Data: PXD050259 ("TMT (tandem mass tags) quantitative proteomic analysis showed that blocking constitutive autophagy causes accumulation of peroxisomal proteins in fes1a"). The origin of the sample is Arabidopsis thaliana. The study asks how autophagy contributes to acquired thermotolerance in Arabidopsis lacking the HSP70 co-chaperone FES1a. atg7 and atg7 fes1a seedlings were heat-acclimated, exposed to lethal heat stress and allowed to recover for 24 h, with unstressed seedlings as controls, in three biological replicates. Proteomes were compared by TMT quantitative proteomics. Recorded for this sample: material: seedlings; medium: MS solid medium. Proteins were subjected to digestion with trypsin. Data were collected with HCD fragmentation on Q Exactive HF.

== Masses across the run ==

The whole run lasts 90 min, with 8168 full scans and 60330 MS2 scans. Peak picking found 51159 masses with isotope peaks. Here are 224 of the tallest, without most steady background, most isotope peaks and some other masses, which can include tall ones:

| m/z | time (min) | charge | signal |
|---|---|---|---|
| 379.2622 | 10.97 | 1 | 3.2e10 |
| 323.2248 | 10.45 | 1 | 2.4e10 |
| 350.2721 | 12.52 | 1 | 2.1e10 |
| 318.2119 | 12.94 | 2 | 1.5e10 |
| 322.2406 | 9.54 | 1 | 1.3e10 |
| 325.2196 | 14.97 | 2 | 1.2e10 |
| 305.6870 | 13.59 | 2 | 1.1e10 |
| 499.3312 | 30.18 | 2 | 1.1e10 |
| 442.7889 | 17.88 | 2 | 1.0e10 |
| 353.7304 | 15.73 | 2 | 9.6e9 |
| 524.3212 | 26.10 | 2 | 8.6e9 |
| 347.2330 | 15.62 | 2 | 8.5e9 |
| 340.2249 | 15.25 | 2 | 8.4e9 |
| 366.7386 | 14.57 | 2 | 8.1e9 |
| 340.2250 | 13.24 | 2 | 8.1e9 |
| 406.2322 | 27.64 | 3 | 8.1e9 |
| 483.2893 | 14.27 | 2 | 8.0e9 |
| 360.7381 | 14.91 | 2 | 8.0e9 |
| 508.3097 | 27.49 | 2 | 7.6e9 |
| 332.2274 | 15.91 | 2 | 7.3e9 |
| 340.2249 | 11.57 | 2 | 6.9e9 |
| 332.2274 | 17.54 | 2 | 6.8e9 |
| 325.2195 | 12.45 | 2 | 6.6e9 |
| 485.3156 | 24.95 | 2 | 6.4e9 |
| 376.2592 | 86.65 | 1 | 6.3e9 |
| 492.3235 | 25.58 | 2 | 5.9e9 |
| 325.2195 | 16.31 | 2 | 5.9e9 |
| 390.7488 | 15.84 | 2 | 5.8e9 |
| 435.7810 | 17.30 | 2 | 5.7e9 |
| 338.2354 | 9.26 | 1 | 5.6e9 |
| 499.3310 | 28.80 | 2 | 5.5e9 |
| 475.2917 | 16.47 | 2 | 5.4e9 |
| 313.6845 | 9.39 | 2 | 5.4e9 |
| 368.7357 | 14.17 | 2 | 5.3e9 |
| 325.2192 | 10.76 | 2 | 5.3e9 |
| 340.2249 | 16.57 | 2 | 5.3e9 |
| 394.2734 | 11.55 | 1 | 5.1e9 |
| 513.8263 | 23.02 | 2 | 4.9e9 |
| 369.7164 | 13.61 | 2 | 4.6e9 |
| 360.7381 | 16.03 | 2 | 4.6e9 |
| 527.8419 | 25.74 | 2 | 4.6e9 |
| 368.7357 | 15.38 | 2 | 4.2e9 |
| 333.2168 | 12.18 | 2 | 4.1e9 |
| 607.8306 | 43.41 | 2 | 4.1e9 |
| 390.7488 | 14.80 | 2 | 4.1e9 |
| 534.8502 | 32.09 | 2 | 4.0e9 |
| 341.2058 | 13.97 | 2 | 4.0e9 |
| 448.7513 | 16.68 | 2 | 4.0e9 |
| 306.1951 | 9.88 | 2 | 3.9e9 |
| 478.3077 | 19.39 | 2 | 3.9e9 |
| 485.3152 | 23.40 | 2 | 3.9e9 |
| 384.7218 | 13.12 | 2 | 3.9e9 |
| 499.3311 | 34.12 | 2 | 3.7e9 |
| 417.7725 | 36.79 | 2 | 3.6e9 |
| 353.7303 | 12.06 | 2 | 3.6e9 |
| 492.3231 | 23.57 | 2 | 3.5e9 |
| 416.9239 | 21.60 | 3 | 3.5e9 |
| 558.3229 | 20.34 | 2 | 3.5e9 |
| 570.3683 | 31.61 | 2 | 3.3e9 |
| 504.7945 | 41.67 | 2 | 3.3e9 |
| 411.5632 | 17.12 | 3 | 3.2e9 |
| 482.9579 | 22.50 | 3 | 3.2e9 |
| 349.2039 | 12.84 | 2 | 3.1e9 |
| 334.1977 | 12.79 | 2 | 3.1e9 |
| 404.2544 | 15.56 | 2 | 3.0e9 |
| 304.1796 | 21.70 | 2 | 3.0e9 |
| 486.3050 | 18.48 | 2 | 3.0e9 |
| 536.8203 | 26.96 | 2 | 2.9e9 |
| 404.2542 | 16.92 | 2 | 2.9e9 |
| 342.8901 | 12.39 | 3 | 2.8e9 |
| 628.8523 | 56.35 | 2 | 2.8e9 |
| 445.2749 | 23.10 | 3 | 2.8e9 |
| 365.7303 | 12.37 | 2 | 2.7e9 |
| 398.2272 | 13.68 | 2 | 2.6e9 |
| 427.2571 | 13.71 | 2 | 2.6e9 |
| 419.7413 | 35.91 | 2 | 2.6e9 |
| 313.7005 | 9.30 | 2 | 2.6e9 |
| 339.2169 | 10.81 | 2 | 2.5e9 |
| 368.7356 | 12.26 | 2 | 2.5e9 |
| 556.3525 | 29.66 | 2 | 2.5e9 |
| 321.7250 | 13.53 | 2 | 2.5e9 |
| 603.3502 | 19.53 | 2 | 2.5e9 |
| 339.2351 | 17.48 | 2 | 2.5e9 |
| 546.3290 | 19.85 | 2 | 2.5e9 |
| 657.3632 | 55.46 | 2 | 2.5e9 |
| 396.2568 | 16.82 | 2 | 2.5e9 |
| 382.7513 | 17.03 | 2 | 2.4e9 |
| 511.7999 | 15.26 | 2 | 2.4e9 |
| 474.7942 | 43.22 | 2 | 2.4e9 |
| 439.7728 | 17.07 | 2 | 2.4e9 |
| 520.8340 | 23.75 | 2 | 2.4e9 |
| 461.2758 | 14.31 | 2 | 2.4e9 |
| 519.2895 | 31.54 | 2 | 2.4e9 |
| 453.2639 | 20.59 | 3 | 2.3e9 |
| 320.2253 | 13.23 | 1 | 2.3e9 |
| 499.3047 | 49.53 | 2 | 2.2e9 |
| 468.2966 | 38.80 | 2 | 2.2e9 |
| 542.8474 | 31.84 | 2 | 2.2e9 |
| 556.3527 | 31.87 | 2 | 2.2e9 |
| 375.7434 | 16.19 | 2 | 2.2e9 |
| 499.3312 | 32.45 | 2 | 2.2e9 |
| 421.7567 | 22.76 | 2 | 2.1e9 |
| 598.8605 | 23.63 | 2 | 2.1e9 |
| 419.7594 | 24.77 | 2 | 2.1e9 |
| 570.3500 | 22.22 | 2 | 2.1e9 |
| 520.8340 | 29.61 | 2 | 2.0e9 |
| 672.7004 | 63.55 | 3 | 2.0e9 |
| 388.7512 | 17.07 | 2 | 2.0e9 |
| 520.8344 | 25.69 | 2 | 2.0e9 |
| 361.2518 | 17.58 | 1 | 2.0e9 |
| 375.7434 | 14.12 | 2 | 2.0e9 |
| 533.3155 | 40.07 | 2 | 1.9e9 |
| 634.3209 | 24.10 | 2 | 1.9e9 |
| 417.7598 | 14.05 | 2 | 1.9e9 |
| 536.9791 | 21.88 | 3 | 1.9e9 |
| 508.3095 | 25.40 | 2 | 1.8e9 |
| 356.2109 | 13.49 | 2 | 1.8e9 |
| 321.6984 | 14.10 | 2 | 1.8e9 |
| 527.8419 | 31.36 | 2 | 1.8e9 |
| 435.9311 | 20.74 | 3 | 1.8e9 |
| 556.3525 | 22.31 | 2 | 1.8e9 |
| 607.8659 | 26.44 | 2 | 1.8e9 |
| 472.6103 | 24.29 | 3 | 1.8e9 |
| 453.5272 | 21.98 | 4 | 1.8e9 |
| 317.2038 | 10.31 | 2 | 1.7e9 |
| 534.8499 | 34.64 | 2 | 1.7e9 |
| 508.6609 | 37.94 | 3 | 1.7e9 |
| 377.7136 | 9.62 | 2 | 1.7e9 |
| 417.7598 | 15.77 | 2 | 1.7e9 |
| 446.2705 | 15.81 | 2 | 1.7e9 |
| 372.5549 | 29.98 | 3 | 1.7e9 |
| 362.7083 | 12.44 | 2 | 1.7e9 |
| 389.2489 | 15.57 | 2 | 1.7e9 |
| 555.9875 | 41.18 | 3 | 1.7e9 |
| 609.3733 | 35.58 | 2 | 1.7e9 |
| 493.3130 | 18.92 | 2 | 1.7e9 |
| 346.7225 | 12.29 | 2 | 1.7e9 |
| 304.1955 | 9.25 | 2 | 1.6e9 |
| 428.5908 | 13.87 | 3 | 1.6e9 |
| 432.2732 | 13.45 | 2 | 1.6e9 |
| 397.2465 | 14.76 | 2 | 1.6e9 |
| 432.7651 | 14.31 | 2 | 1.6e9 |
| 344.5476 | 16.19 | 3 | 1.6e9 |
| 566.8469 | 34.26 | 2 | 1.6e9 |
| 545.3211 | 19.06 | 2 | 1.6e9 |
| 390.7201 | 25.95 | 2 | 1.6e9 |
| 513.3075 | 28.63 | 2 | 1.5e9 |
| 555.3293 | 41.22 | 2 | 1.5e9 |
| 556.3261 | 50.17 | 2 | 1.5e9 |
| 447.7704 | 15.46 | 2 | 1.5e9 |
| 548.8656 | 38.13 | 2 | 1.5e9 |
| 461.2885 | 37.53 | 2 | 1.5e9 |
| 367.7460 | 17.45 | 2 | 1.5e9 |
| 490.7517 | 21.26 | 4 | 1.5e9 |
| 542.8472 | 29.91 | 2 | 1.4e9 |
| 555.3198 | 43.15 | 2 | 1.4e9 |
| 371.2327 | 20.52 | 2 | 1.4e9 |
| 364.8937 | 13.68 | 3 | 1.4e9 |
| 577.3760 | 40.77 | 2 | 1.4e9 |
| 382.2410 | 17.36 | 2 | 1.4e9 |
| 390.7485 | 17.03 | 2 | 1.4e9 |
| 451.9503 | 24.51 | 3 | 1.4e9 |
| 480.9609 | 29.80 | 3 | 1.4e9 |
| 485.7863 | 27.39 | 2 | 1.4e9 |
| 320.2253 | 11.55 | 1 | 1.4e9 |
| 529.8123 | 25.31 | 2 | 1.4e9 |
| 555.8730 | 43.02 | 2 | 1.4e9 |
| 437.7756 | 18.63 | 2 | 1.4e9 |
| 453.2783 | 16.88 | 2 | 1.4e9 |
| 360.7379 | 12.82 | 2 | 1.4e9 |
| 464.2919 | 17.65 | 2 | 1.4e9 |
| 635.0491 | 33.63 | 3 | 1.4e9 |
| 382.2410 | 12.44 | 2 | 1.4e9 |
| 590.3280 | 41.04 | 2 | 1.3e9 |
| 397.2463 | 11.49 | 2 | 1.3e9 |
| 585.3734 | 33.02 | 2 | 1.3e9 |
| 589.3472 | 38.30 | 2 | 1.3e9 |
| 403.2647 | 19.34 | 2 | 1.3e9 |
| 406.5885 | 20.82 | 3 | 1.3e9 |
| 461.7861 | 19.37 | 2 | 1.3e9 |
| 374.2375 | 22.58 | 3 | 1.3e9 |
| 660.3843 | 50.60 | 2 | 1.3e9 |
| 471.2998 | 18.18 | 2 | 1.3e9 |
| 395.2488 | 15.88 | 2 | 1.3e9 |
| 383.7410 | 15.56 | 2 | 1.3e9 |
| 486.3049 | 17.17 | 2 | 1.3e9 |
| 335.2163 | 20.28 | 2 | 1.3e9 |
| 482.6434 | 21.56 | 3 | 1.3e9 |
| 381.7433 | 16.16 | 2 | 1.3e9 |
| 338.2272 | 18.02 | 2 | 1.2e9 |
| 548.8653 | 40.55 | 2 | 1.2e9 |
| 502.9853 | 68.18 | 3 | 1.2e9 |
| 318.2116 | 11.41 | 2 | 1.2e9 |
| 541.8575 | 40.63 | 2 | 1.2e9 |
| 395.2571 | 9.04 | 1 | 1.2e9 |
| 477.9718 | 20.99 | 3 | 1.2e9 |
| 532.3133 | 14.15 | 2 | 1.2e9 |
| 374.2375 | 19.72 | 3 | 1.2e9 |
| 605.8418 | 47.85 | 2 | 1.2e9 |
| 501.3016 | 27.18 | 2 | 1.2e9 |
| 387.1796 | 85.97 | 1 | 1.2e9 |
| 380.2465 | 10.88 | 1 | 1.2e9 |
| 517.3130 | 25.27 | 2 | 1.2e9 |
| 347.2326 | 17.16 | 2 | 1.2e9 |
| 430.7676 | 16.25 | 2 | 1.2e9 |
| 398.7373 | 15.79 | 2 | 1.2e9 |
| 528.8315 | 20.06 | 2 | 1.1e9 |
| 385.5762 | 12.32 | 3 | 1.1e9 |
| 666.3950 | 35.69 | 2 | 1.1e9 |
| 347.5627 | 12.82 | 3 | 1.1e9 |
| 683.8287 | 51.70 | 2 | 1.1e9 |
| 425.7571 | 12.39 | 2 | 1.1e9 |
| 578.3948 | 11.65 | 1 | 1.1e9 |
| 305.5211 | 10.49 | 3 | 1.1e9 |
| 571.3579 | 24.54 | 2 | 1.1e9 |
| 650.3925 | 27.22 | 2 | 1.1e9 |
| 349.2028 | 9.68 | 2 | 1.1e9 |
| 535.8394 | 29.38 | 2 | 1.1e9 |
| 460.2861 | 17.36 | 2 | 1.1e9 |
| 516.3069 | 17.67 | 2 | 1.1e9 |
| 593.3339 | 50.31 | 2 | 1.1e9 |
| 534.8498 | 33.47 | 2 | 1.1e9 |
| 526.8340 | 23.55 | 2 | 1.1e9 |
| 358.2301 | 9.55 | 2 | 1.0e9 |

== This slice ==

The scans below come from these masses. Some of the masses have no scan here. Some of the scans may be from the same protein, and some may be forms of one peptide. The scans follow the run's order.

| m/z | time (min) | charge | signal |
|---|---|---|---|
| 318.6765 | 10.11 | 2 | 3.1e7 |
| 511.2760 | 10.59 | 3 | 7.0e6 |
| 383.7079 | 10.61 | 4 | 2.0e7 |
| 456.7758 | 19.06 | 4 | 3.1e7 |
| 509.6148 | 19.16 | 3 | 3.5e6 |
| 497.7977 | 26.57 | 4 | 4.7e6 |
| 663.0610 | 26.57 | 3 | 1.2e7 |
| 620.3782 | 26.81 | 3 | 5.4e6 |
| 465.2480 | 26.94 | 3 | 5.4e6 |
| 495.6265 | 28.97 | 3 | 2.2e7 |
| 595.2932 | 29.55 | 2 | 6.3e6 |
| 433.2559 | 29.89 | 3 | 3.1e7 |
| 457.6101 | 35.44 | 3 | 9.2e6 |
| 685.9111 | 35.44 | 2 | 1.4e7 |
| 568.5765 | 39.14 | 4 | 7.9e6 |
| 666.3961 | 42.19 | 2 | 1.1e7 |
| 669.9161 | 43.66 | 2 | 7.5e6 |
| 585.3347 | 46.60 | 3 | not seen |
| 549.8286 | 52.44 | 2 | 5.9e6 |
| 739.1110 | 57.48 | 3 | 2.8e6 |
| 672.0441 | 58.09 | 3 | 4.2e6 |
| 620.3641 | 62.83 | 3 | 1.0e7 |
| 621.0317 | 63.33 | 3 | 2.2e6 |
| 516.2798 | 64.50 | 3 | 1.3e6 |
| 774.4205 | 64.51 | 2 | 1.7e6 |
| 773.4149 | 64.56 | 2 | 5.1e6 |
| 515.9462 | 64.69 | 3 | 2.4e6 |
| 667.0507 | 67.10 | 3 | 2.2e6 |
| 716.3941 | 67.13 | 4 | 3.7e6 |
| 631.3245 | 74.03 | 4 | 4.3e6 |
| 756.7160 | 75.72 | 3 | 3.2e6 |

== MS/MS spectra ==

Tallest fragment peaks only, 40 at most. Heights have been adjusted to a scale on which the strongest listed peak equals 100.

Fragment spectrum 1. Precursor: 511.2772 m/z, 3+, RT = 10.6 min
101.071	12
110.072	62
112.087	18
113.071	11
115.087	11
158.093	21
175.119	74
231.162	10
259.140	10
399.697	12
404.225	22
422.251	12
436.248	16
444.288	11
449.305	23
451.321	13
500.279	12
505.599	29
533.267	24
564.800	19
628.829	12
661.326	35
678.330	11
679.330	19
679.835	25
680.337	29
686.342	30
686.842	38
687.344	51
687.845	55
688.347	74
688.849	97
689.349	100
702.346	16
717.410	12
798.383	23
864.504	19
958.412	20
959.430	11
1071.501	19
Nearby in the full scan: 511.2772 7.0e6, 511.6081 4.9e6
Putative IDs:
- [TMTpro]-RIC[Carbamidomethyl]HQEQTR, secure
From: DNA damage-binding protein 1a (DDB1A, Q9M0V3) (or a close relative)
Peak assignments:
mz,ion
175.119,y1
404.225,y3
533.267,y4
661.326,y5
798.383,y6
399.697,y6(2+)
958.412,y7
1071.501,y8
231.162,b1(2+)
436.248,b4(2+)
500.279,b5(2+)
564.800,b6(2+)
628.829,b7(2+)
158.093,y1-NH3
259.140,y2-NH3
717.410,b3-NH3
505.599,p-NH3(3+)
101.071,immonium Q
110.072,immonium H
112.087,immonium R-NH3

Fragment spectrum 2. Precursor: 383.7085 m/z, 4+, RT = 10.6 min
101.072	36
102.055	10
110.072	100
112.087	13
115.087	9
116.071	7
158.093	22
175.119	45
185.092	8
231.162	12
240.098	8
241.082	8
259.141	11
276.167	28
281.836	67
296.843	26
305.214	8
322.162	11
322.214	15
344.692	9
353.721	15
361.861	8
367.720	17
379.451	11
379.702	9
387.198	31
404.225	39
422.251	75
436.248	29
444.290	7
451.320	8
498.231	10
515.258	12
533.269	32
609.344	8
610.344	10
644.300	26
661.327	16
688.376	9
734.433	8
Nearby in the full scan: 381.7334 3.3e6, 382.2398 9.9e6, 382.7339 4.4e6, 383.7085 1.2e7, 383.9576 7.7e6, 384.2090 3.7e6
The same neutral mass as scan 1, in a different charge state and at about the same time. Recurring here: scan 1's b1(2+), b4(2+), y1, y3, y4 and y5.
Putative IDs:
- [TMTpro]-RIC[Carbamidomethyl]HQEQTR, secure
From: DNA damage-binding protein 1a (DDB1A, Q9M0V3) (or a close relative)
Peak assignments:
mz,ion
175.119,y1
276.167,y2
404.225,y3
533.269,y4
661.327,y5
231.162,b1(2+)
734.433,b3
367.720,b3(2+)
436.248,b4(2+)
158.093,y1-NH3
259.141,y2-NH3
387.198,y3-NH3
515.258,y4-H2O
644.300,y5-NH3
322.162,y5-H2O(2+)
379.451,p-NH3(4+)
101.072,immonium Q
102.055,immonium E
110.072,immonium H
112.087,immonium R-NH3
305.214,tag ion
379.702,p-NH3(4+) iso1

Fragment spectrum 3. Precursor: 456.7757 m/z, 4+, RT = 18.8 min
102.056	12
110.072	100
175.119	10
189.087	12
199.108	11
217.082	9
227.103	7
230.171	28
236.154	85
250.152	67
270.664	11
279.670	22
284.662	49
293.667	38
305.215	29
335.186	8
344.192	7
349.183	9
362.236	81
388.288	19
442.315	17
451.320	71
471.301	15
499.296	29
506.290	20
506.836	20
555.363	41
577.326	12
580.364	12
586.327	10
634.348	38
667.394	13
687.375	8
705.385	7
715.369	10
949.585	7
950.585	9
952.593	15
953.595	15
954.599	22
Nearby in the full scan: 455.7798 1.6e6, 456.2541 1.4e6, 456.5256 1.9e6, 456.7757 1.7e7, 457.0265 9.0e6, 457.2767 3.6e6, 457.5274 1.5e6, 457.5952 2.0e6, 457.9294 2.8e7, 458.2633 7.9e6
Putative IDs:
- [TMTpro]-GHSEPEK[TMTpro]K[TMTpro], secure
From: Protein EMBRYO DEFECTIVE 514 (EMB514, Q8L557)
Peak assignments:
mz,ion
451.320,y1
442.315,y2(2+)
506.836,y3(2+)
555.363,y4(2+)
362.236,b1
499.296,b2
250.152,b2(2+)
586.327,b3
293.667,b3(2+)
715.369,b4
284.662,b3-H2O(2+)
349.183,b4-H2O(2+)
471.301,a2
687.375,a4
189.087,int SE-CO
199.108,int EP-CO
217.082,int SE
227.103,int EP
102.056,immonium E
110.072,immonium H
305.215,tag ion

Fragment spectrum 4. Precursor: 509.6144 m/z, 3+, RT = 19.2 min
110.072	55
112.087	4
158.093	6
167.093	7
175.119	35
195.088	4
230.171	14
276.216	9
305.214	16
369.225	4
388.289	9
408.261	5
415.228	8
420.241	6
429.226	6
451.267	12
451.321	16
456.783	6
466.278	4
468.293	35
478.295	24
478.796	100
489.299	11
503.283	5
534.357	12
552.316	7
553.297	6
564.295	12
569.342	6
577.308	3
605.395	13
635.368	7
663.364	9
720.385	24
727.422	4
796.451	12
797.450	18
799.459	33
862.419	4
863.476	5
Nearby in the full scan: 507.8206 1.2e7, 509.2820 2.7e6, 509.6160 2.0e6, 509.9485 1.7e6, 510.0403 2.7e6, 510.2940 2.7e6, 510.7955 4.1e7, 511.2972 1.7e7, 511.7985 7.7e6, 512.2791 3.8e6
Putative IDs:
- [TMTpro]-DSGVGHAM[Oxidation]K[TMTpro] selected as M+1, secure
From: Pentatricopeptide repeat-containing protein At1g09900 (At1g09900, Q3EDF8)
Peak assignments:
mz,ion
451.321,y1
863.476,y5
420.241,b1
564.295,b3
663.364,b4
720.385,b5
429.226,b6(2+)
534.357,y2-CH4SO
605.395,y3-CH4SO
635.368,a4
503.283,p-H2O(3+)
110.072,immonium H
305.214,tag ion

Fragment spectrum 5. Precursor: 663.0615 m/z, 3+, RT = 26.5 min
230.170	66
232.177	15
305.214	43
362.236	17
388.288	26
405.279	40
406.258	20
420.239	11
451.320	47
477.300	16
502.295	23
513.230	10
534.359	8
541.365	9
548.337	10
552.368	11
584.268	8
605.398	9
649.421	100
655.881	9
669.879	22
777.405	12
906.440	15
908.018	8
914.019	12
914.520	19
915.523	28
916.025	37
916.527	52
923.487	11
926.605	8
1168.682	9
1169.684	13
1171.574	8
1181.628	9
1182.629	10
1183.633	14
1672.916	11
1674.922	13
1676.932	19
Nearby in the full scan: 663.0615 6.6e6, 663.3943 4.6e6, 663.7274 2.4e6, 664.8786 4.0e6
Putative IDs:
- [TMTpro]-TAADNEK[TMTpro]PTK[TMTpro], secure
From: Glutamine--tRNA ligase, cytoplasmic (OVA9, Q8W4F3)
Peak assignments:
mz,ion
451.320,y1
552.368,y2
649.421,y3
541.365,y4(2+)
406.258,b1
477.300,b2
548.337,b3
777.405,b5
669.879,b7(2+)
534.359,y2-H2O
305.214,tag ion

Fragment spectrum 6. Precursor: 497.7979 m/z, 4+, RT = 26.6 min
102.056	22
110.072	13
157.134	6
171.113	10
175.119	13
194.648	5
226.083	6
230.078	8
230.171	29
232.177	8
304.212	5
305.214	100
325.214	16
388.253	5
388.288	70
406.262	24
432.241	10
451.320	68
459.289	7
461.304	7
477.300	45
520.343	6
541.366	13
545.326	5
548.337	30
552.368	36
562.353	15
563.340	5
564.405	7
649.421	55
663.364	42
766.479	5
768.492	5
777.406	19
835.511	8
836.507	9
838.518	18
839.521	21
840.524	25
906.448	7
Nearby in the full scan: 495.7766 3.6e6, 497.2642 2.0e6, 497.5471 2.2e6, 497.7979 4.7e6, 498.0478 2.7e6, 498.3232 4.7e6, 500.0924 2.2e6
Putative IDs:
- [TMTpro]-TAADNEK[TMTpro]PTK[TMTpro] selected as M+1, secure
From: Glutamine--tRNA ligase, cytoplasmic (OVA9, Q8W4F3)
Peak assignments:
mz,ion
451.320,y1
552.368,y2
649.421,y3
325.214,y3(2+)
541.366,y4(2+)
406.262,b1
477.300,b2
548.337,b3
663.364,b4
777.406,b5
906.448,b6
459.289,b2-H2O
520.343,a3
230.078,int DN
562.353,int EK[TMTpro]
102.056,immonium E
305.214,tag ion

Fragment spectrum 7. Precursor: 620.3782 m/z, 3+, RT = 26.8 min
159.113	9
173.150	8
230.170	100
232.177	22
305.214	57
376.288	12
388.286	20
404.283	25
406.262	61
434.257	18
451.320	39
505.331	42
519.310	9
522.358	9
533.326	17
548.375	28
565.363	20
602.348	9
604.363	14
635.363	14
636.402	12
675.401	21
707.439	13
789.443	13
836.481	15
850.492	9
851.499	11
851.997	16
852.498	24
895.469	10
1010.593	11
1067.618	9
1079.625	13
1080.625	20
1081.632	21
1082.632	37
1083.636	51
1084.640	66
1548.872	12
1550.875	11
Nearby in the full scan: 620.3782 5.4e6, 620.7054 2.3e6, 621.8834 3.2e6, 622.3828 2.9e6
Putative IDs:
- [TMTpro]-QK[TMTpro]VGEEEK[TMTpro], uncertain
- [TMTpro]-DVK[TMTpro]NM[Oxidation]VPK[TMTpro], outside chance
More than one sequence is compatible with the scan.
From: Protein EMBRYO DEFECTIVE 514 (EMB514, Q8L557), if the peptide is right
Peak assignments, assuming the first:
mz,ion
451.320,y1
895.469,y5
305.214,tag ion

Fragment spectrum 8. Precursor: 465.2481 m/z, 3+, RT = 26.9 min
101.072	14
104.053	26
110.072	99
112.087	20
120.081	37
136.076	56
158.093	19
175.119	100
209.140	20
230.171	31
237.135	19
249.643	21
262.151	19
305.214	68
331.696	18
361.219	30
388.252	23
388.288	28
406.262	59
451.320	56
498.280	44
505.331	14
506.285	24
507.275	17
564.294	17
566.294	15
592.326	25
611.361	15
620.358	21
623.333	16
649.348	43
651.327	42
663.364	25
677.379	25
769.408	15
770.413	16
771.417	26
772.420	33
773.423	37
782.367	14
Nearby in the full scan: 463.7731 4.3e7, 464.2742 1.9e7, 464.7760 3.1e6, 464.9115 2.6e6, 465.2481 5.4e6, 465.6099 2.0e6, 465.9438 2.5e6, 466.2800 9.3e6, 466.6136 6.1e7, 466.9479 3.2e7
Putative IDs:
- [TMTpro]-SDGSMIHVSR selected as M+1, secure
From: Glutamine--tRNA ligase, cytoplasmic (OVA9, Q8W4F3)
Peak assignments:
mz,ion
175.119,y1
262.151,y2
361.219,y3
498.280,y4
249.643,y4(2+)
611.361,y5
507.275,b2
564.294,b3
651.327,b4
782.367,b5
566.294,b8(2+)
158.093,y1-NH3
623.333,a4
104.053,immonium M
110.072,immonium H
112.087,immonium R-NH3
305.214,tag ion

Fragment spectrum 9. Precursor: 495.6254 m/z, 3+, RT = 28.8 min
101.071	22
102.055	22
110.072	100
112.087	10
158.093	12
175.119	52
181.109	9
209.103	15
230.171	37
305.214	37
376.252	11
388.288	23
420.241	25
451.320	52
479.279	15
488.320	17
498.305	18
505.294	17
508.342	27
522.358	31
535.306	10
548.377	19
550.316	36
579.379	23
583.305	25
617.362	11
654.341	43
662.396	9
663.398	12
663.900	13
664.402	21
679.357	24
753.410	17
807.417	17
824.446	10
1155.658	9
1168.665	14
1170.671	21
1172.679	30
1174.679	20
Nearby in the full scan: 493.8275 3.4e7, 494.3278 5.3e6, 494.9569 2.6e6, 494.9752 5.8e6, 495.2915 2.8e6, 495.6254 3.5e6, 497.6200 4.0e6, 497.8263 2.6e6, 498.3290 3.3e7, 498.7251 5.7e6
Putative IDs:
- [TMTpro]-SSAEQVAGK[TMTpro], secure
From: Pentatricopeptide repeat-containing protein At1g09900 (At1g09900, Q3EDF8)
Peak assignments:
mz,ion
451.320,y1
508.342,y2
579.379,y3
479.279,b2
550.316,b3
679.357,b4
807.417,b5
101.071,immonium Q
102.055,immonium E
305.214,tag ion

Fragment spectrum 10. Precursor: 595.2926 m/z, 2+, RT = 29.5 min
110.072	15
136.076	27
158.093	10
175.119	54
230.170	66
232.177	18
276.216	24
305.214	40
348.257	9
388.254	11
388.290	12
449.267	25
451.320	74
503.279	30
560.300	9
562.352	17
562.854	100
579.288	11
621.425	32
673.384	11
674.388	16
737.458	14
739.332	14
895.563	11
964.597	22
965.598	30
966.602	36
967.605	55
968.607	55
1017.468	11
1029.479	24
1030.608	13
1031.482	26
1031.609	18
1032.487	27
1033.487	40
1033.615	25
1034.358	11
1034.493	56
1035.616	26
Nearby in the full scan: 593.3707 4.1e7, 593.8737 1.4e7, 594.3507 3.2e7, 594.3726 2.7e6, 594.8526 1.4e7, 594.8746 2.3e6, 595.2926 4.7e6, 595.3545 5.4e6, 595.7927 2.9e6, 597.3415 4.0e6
Putative IDs:
- [TMTpro]-GGC[Carbamidomethyl]C[Carbamidomethyl]YLR, probable
From: Glutamine--tRNA ligase, cytoplasmic (OVA9, Q8W4F3)
Peak assignments:
mz,ion
175.119,y1
579.288,b3
739.332,b4
158.093,y1-NH3
136.076,immonium Y
305.214,tag ion

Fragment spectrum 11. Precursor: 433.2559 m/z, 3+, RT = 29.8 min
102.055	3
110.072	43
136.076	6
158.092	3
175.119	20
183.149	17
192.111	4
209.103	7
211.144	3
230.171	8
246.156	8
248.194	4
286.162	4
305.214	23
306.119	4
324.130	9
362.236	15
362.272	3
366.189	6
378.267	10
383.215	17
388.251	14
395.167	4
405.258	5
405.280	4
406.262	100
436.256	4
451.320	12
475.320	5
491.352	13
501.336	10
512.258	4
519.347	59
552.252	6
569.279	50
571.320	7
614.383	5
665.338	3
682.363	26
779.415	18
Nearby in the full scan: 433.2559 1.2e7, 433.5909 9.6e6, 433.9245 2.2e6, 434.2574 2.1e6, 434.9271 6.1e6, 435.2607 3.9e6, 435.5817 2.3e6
Putative IDs:
- [TMTpro]-TIPLGEHAR, uncertain
- [TMTpro]-TIPIGEHAR, uncertain
The sequence fits with Ile and with Leu.
From: DNA damage-binding protein 1a (DDB1A, Q9M0V3) (or a close relative)
Peak assignments, assuming the first:
mz,ion
175.119,y1
246.156,y2
383.215,y3
192.111,y3(2+)
512.258,y4
569.279,y5
682.363,y6
779.415,y7
406.262,b1
519.347,b2
158.092,y1-NH3
366.189,y3-NH3
552.252,y5-NH3
665.338,y6-NH3
501.336,b2-H2O
378.267,a1
491.352,a2
183.149,int IP-CO
209.103,int HA
211.144,int IP
306.119,int GEH-H2O
324.130,int GEH
395.167,int GEHA
102.055,immonium E
110.072,immonium H
305.214,tag ion

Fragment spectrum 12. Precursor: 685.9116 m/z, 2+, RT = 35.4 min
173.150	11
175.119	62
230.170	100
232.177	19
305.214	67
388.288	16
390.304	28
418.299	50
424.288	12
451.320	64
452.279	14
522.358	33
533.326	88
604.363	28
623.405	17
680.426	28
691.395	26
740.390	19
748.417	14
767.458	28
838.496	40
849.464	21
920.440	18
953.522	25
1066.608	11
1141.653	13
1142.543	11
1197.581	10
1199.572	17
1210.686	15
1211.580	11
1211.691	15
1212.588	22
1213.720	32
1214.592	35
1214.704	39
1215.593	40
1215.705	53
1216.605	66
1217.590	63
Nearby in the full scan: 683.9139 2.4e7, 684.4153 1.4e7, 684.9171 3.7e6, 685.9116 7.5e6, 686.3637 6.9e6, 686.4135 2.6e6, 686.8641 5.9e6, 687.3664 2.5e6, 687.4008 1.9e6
Putative IDs:
- [TMTpro]-LDASGTAK[TMTpro], secure
From: 4-hydroxy-tetrahydrodipicolinate reductase 1, chloroplastic (DAPB1, O80574) (or a close relative)
Peak assignments:
mz,ion
451.320,y1
522.358,y2
623.405,y3
680.426,y4
767.458,y5
838.496,y6
953.522,y7
418.299,b1
533.326,b2
604.363,b3
691.395,b4
748.417,b5
849.464,b6
390.304,a1
305.214,tag ion

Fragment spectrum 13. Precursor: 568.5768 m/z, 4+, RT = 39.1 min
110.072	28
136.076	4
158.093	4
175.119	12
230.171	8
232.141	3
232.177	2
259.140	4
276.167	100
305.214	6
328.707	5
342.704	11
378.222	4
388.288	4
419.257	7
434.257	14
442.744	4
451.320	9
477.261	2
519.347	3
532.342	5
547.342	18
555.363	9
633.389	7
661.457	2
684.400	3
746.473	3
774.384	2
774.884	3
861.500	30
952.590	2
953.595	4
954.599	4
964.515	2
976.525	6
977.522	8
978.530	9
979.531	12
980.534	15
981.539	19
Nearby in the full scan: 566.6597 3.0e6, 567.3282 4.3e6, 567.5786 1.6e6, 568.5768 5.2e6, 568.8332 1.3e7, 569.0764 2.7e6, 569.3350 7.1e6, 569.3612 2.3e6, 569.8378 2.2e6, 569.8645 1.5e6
Putative IDs:
- [TMTpro]-EIHAEYDPEK[TMTpro]K[TMTpro], secure
From: Glutamine--tRNA ligase, cytoplasmic (OVA9, Q8W4F3)
Peak assignments:
mz,ion
451.320,y1
555.363,y4(2+)
434.257,b1
547.342,b2
684.400,b3
342.704,b3(2+)
378.222,b4(2+)
442.744,b5(2+)
519.347,a2
110.072,immonium H
136.076,immonium Y
305.214,tag ion

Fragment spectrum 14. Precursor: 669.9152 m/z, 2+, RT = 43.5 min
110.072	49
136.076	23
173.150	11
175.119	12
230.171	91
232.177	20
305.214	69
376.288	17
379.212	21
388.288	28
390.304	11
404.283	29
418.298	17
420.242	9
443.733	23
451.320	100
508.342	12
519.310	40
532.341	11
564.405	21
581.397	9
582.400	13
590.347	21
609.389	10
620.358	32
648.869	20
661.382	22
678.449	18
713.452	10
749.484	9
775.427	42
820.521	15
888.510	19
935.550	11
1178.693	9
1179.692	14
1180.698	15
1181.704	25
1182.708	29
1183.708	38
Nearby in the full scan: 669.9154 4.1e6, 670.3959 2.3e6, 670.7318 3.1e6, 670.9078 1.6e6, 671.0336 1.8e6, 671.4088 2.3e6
Putative IDs:
- [TMTpro]-VDAANIK[TMTpro], secure
From: F19P19.12 protein (F19P19.12, P93818)
Peak assignments:
mz,ion
451.320,y1
564.405,y2
678.449,y3
749.484,y4
820.521,y5
935.550,y6
404.283,b1
519.310,b2
590.347,b3
661.382,b4
775.427,b5
888.510,b6
376.288,a1
305.214,tag ion

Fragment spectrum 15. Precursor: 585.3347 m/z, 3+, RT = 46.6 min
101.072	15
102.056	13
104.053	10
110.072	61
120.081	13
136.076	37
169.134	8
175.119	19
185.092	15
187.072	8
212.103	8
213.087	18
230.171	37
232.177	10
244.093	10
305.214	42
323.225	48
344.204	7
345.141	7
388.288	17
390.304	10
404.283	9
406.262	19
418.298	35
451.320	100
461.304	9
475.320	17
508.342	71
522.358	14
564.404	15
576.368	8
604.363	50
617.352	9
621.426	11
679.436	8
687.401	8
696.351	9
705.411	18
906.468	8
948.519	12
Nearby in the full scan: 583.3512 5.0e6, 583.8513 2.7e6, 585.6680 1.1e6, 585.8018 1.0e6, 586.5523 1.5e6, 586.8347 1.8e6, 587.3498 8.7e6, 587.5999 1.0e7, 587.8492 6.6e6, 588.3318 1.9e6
Putative IDs:
- [TMTpro]-IGETQDANLGK[TMTpro], secure
From: DNA ligase 1 (LIG1, Q42572)
Peak assignments:
mz,ion
451.320,y1
508.342,y2
621.426,y3
418.298,b1
475.320,b2
604.363,b3
705.411,b4
687.401,b4-H2O
390.304,a1
576.368,a3
345.141,int TQD
101.072,immonium Q
102.056,immonium E
305.214,tag ion

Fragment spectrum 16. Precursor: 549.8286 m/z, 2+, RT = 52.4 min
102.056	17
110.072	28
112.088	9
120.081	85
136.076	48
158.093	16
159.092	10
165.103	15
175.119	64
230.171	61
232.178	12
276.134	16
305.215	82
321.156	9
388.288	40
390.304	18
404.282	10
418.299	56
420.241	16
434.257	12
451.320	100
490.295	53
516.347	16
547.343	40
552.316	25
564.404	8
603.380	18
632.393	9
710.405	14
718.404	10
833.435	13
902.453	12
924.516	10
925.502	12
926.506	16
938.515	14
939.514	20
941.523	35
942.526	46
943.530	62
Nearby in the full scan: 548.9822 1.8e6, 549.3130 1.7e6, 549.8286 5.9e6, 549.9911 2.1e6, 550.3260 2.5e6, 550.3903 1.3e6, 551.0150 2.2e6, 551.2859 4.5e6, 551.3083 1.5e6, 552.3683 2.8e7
Putative IDs: unidentified

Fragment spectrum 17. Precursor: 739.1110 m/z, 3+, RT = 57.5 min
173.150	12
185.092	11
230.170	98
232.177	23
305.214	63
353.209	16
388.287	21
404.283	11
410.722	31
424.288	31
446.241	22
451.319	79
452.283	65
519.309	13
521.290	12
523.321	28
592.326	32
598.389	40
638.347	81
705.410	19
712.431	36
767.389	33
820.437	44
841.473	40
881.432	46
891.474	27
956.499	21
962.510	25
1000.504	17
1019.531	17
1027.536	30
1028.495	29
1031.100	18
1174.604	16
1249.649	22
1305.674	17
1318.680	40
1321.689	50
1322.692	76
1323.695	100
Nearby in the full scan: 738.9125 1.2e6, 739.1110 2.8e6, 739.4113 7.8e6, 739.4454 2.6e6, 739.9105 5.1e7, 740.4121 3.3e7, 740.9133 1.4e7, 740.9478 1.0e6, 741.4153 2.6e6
Against scan 14, this peptide measures about 876.50 Da heavier. The peaks in common include scan 14's b1, b2 and y1.
Putative IDs:
- [TMTpro]-VDAANIK[TMTpro]ESVEK[TMTpro], probable
From: F19P19.12 protein (F19P19.12, P93818)
Peak assignments:
mz,ion
451.319,y1
404.283,b1
519.309,b2
712.431,y7-NH3(2+)
305.214,tag ion

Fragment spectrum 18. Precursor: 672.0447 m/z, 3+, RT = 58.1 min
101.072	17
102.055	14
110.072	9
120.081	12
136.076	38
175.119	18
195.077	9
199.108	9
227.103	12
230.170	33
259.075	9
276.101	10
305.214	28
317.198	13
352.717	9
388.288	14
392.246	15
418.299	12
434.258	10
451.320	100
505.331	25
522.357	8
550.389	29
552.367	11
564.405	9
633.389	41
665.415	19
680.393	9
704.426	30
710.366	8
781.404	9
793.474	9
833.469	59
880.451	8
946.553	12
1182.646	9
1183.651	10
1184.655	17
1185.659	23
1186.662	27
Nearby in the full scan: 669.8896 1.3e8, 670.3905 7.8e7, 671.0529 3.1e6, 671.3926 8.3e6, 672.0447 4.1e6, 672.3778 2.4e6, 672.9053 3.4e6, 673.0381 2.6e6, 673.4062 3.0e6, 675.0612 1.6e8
Putative IDs:
- [TMTpro]-SLQAELQM[Oxidation]QDVK[TMTpro], secure
From: Chlorophyll(ide) b reductase NOL, chloroplastic (NOL, Q8LEU3)
Peak assignments:
mz,ion
451.320,y1
550.389,y2
665.415,y3
793.474,y4
392.246,b1
505.331,b2
633.389,b3
704.426,b4
833.469,b5
946.553,b6
276.101,int QM[Oxidation]
101.072,immonium Q
102.055,immonium E
305.214,tag ion

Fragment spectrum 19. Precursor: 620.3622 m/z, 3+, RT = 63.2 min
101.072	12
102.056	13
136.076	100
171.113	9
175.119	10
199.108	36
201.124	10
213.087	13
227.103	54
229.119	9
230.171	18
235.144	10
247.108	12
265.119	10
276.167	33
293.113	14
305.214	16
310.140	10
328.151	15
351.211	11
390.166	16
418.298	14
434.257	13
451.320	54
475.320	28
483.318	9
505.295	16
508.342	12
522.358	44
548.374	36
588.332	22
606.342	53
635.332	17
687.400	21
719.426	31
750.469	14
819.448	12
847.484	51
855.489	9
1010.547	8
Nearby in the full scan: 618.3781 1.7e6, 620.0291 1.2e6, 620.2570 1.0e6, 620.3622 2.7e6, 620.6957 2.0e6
Putative IDs:
- [TMTpro]-EATIQYVEVAK[TMTpro], secure
From: F19P19.12 protein (F19P19.12, P93818)
Peak assignments:
mz,ion
451.320,y1
522.358,y2
750.469,y4
434.257,b1
505.295,b2
606.342,b3
719.426,b4
847.484,b5
1010.547,b6
588.332,b3-H2O
171.113,int VA
201.124,int VE-CO
229.119,int VE
101.072,immonium Q
102.056,immonium E
136.076,immonium Y
305.214,tag ion

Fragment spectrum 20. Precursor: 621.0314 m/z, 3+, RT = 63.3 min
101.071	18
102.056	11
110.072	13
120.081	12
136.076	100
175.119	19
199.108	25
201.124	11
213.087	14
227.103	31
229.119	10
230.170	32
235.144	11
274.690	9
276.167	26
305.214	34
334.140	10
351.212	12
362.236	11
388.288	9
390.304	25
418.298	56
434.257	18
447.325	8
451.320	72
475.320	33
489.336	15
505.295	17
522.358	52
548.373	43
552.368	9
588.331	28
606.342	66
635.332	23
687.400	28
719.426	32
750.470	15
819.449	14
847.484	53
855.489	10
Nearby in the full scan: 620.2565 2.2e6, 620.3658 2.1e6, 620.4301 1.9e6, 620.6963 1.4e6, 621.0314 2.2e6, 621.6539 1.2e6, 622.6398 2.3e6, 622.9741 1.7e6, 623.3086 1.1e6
Putative IDs:
- [TMTpro]-EATIQYVEVAK[TMTpro] selected as M+2, secure
From: F19P19.12 protein (F19P19.12, P93818)
Peak assignments:
mz,ion
451.320,y1
522.358,y2
750.470,y4
434.257,b1
505.295,b2
606.342,b3
719.426,b4
847.484,b5
588.331,b3-H2O
201.124,int VE-CO
229.119,int VE
101.071,immonium Q
102.056,immonium E
136.076,immonium Y
305.214,tag ion

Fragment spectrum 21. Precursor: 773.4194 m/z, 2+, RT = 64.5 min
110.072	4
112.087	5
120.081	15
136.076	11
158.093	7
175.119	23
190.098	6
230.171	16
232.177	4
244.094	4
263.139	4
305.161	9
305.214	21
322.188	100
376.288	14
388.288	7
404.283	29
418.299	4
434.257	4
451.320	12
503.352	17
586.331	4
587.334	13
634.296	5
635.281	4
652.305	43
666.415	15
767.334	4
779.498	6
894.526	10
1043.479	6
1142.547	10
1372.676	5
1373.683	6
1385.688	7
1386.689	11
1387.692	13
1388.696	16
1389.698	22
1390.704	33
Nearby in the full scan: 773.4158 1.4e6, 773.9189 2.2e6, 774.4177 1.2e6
Putative IDs:
- [TMTpro]-VVYIDQSDFR, secure
From: Glutamine--tRNA ligase, cytoplasmic (OVA9, Q8W4F3)
Peak assignments:
mz,ion
175.119,y1
322.188,y2
652.305,y5
767.334,y6
1043.479,y8
1142.547,y9
404.283,b1
503.352,b2
666.415,b3
779.498,b4
894.526,b5
158.093,y1-NH3
305.161,y2-NH3
634.296,y5-H2O
635.281,y5-NH3
376.288,a1
244.094,int DQ
263.139,int VY
112.087,immonium R-NH3
120.081,immonium F
136.076,immonium Y
305.214,tag ion

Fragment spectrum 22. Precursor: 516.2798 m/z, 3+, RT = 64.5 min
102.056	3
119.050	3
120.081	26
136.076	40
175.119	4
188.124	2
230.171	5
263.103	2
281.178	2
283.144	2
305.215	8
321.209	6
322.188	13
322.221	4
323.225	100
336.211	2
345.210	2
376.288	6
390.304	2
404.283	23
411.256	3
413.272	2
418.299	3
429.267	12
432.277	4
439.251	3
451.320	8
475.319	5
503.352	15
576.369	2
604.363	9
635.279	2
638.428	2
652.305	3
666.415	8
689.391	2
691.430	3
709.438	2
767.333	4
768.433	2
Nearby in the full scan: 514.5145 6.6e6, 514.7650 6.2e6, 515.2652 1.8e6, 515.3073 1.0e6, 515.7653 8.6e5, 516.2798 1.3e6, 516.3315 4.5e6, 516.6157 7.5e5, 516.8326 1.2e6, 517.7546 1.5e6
Putative IDs:
- [TMTpro]-VVYIDQSDFR selected as M+1, secure
From: Glutamine--tRNA ligase, cytoplasmic (OVA9, Q8W4F3)
Peak assignments:
mz,ion
175.119,y1
322.188,y2
652.305,y5
767.333,y6
404.283,b1
503.352,b2
666.415,b3
635.279,y5-NH3
376.288,a1
263.103,int DF
120.081,immonium F
136.076,immonium Y
305.215,tag ion

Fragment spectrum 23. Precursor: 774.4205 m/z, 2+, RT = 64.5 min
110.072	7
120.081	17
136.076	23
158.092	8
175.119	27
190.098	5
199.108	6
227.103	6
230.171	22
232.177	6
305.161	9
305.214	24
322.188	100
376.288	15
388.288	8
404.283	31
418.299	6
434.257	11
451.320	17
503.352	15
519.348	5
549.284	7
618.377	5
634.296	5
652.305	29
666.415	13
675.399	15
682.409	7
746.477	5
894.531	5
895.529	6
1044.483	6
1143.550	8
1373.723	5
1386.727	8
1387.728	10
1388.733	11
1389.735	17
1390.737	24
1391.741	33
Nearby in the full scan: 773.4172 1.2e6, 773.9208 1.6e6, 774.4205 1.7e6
Putative IDs:
- [TMTpro]-VVYIDQSDFR selected as M+2, secure
From: Glutamine--tRNA ligase, cytoplasmic (OVA9, Q8W4F3)
Peak assignments:
mz,ion
175.119,y1
322.188,y2
652.305,y5
404.283,b1
503.352,b2
666.415,b3
894.531,b5
158.092,y1-NH3
305.161,y2-NH3
634.296,y5-H2O
376.288,a1
120.081,immonium F
136.076,immonium Y
305.214,tag ion
895.529,b5 iso1

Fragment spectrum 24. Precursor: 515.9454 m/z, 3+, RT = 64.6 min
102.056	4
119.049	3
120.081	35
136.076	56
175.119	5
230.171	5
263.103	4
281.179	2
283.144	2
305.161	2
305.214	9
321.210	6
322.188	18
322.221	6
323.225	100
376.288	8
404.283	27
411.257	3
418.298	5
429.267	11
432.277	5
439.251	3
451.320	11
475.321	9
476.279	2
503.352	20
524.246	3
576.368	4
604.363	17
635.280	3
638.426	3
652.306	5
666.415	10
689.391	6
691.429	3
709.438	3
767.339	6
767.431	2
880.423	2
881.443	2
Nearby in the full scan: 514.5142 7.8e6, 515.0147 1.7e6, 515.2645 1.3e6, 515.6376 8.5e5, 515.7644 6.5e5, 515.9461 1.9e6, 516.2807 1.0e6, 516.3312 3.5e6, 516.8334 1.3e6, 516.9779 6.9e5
Same neutral mass as scan 21, at another charge and at about the same time. The peaks in common include scan 21's b1, b2, b3, y1, y2, y5 and y6.
Putative IDs:
- [TMTpro]-VVYIDQSDFR, secure
From: Glutamine--tRNA ligase, cytoplasmic (OVA9, Q8W4F3)
Peak assignments:
mz,ion
175.119,y1
322.188,y2
524.246,y4
652.306,y5
767.339,y6
880.423,y7
404.283,b1
503.352,b2
666.415,b3
305.161,y2-NH3
635.280,y5-NH3
376.288,a1
638.426,a3
263.103,int DF
120.081,immonium F
136.076,immonium Y
305.214,tag ion

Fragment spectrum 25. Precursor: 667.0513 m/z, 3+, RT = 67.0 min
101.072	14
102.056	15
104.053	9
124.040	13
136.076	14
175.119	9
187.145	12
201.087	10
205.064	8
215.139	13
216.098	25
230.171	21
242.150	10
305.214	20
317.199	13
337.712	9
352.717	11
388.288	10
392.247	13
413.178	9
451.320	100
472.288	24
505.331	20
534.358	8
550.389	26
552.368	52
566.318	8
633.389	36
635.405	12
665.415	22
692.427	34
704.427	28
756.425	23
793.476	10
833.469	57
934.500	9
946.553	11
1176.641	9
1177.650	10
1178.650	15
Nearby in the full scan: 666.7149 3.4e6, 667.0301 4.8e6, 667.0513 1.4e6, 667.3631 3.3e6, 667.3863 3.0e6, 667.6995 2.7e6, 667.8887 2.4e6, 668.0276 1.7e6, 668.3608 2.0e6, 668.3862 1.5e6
Putative IDs:
- [TMTpro]-SLQAELQMQDVK[TMTpro] selected as M+1, probable
From: Chlorophyll(ide) b reductase NOL, chloroplastic (NOL, Q8LEU3)
Peak assignments:
mz,ion
451.320,y1
550.389,y2
665.415,y3
793.476,y4
392.247,b1
505.331,b2
633.389,b3
704.427,b4
833.469,b5
946.553,b6
201.087,int AE
242.150,int LQ
101.072,immonium Q
102.056,immonium E
104.053,immonium M
305.214,tag ion

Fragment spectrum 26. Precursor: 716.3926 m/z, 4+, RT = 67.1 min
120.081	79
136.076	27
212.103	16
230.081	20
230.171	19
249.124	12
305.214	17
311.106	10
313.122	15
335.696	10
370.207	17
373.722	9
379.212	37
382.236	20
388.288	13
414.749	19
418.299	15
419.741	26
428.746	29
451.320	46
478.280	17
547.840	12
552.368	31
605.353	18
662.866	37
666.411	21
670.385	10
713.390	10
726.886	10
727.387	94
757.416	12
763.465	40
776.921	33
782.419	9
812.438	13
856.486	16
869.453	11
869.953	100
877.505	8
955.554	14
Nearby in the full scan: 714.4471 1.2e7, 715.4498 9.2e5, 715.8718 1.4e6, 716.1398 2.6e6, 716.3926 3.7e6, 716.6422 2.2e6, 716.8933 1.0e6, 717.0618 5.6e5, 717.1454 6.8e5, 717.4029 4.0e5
Putative IDs: none found

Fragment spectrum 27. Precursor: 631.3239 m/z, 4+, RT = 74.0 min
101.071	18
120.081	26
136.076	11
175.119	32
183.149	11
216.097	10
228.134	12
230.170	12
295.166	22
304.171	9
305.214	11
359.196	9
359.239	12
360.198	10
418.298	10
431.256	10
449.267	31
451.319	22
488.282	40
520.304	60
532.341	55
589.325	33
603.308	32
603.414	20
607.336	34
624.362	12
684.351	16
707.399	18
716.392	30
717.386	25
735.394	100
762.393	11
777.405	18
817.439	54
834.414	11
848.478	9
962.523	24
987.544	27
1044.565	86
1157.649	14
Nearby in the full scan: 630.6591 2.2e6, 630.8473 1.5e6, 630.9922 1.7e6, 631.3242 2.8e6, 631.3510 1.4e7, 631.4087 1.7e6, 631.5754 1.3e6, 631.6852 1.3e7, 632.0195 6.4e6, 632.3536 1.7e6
Putative IDs:
- [TMTpro]-AADSAGVNIVPISFGSAGEDGQR, uncertain
From: 4-hydroxy-tetrahydrodipicolinate reductase 1, chloroplastic (DAPB1, O80574), if the peptide is right
Peak assignments:
mz,ion
175.119,y1
360.198,y3
777.405,b6
101.071,immonium Q
120.081,immonium F
305.214,tag ion
Another precursor seems to contribute: [TMTpro]-GSASQIGGLTLDELAR [z=3] - y3 359.239, b2 449.267, y4 488.282, b3 520.304, y5 603.308, b4 607.336, y6 716.392, b5 735.394, y7 817.439, b6 848.478, b8 962.523, y9 987.544, y10 1044.565, y11 1157.649

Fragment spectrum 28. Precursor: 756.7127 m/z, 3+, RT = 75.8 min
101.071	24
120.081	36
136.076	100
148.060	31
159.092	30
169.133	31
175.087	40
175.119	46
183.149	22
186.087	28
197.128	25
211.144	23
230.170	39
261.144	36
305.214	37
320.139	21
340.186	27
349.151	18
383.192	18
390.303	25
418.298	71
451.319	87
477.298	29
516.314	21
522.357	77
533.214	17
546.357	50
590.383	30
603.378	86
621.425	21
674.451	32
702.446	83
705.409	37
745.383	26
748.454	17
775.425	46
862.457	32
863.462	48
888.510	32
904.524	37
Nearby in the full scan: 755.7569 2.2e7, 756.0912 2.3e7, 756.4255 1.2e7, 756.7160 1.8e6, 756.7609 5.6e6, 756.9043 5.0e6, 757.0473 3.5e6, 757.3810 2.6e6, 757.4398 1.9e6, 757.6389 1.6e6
Putative IDs:
- [TMTpro]-TAIDTGC[Carbamidomethyl]GVASWGGDLLDR, probable
From: Probable methyltransferase PMT21 (ERD3, Q94II3) (or a close relative)
Peak assignments:
mz,ion
175.119,y1
516.314,y4
745.383,y7
477.298,b2
590.383,b3
705.409,b4
159.092,immonium W
305.214,tag ion

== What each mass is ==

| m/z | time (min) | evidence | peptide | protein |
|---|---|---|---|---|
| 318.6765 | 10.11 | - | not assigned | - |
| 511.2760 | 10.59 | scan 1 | [TMTpro]-RIC[Carbamidomethyl]HQEQTR | DDB1A (or a close relative) |
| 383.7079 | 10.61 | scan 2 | [TMTpro]-RIC[Carbamidomethyl]HQEQTR | DDB1A (or a close relative) |
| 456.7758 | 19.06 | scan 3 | [TMTpro]-GHSEPEK[TMTpro]K[TMTpro] | EMB514 |
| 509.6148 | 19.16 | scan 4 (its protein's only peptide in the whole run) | [TMTpro]-DSGVGHAM[Oxidation]K[TMTpro] selected as M+1 | At1g09900 (rests on one peptide) |
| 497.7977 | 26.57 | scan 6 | [TMTpro]-TAADNEK[TMTpro]PTK[TMTpro] selected as M+1 | OVA9 |
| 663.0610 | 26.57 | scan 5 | [TMTpro]-TAADNEK[TMTpro]PTK[TMTpro] | OVA9 |
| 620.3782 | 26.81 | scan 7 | [TMTpro]-QK[TMTpro]VGEEEK[TMTpro] (only a guess) | EMB514, if the peptide is right |
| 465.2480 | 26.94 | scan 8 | [TMTpro]-SDGSMIHVSR selected as M+1 | OVA9 |
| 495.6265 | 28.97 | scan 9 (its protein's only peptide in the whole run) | [TMTpro]-SSAEQVAGK[TMTpro] | At1g09900 (rests on one peptide) |
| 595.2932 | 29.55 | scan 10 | [TMTpro]-GGC[Carbamidomethyl]C[Carbamidomethyl]YLR | OVA9 |
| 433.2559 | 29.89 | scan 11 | [TMTpro]-TIPLGEHAR (I or L uncertain) | DDB1A (or a close relative) |
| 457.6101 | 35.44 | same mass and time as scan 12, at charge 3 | [TMTpro]-LDASGTAK[TMTpro] | DAPB1 (or a close relative) |
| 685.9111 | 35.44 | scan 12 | [TMTpro]-LDASGTAK[TMTpro] | DAPB1 (or a close relative) |
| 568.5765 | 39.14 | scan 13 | [TMTpro]-EIHAEYDPEK[TMTpro]K[TMTpro] | OVA9 |
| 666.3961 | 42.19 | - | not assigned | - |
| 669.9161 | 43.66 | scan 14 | [TMTpro]-VDAANIK[TMTpro] | F19P19.12 |
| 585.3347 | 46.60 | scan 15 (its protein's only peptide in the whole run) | [TMTpro]-IGETQDANLGK[TMTpro] | LIG1 (rests on one peptide) |
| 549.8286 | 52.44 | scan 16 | not assigned | - |
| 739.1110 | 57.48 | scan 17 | [TMTpro]-VDAANIK[TMTpro]ESVEK[TMTpro] | F19P19.12 |
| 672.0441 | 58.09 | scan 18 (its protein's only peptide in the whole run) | [TMTpro]-SLQAELQM[Oxidation]QDVK[TMTpro] | NOL (rests on one peptide) |
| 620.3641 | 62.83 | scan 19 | [TMTpro]-EATIQYVEVAK[TMTpro] | F19P19.12 |
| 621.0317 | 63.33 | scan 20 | [TMTpro]-EATIQYVEVAK[TMTpro] selected as M+2 | F19P19.12 |
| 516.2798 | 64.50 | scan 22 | [TMTpro]-VVYIDQSDFR selected as M+1 | OVA9 |
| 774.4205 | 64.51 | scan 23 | [TMTpro]-VVYIDQSDFR selected as M+2 | OVA9 |
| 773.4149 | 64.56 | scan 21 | [TMTpro]-VVYIDQSDFR | OVA9 |
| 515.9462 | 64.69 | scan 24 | [TMTpro]-VVYIDQSDFR | OVA9 |
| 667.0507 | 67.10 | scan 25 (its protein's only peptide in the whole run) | [TMTpro]-SLQAELQMQDVK[TMTpro] selected as M+1 | NOL (rests on one peptide) |
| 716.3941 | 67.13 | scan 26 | not assigned | - |
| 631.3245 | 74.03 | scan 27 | [TMTpro]-AADSAGVNIVPISFGSAGEDGQR (uncertain) | DAPB1, if the peptide is right |
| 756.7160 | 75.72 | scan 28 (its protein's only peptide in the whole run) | [TMTpro]-TAIDTGC[Carbamidomethyl]GVASWGGDLLDR | ERD3 (or a close relative) (rests on one peptide) |

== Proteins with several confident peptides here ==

- Scans 1, 2 and 11: 2 peptides of DNA damage-binding protein 1a (DDB1A, Q9M0V3). These scans cover residues 708-725 of its 1088 residues. Each could also come from a close relative.
- Scans 4 and 9: 2 peptides of Pentatricopeptide repeat-containing protein At1g09900 (At1g09900, Q3EDF8). These scans cover residues 252-260 and 589-597 of its 598 residues.
- Scans 5, 6, 8, 10, 13, 21, 22, 23 and 24: 5 peptides of Glutamine--tRNA ligase, cytoplasmic (OVA9, Q8W4F3). These scans cover residues 186-195, 302-308, 556-565, 627-636 and 676-686 of its 795 residues.
- Scans 14, 17, 19 and 20: 3 peptides of F19P19.12 protein (F19P19.12, P93818). These scans cover residues 202-213 and 375-385 of its 453 residues.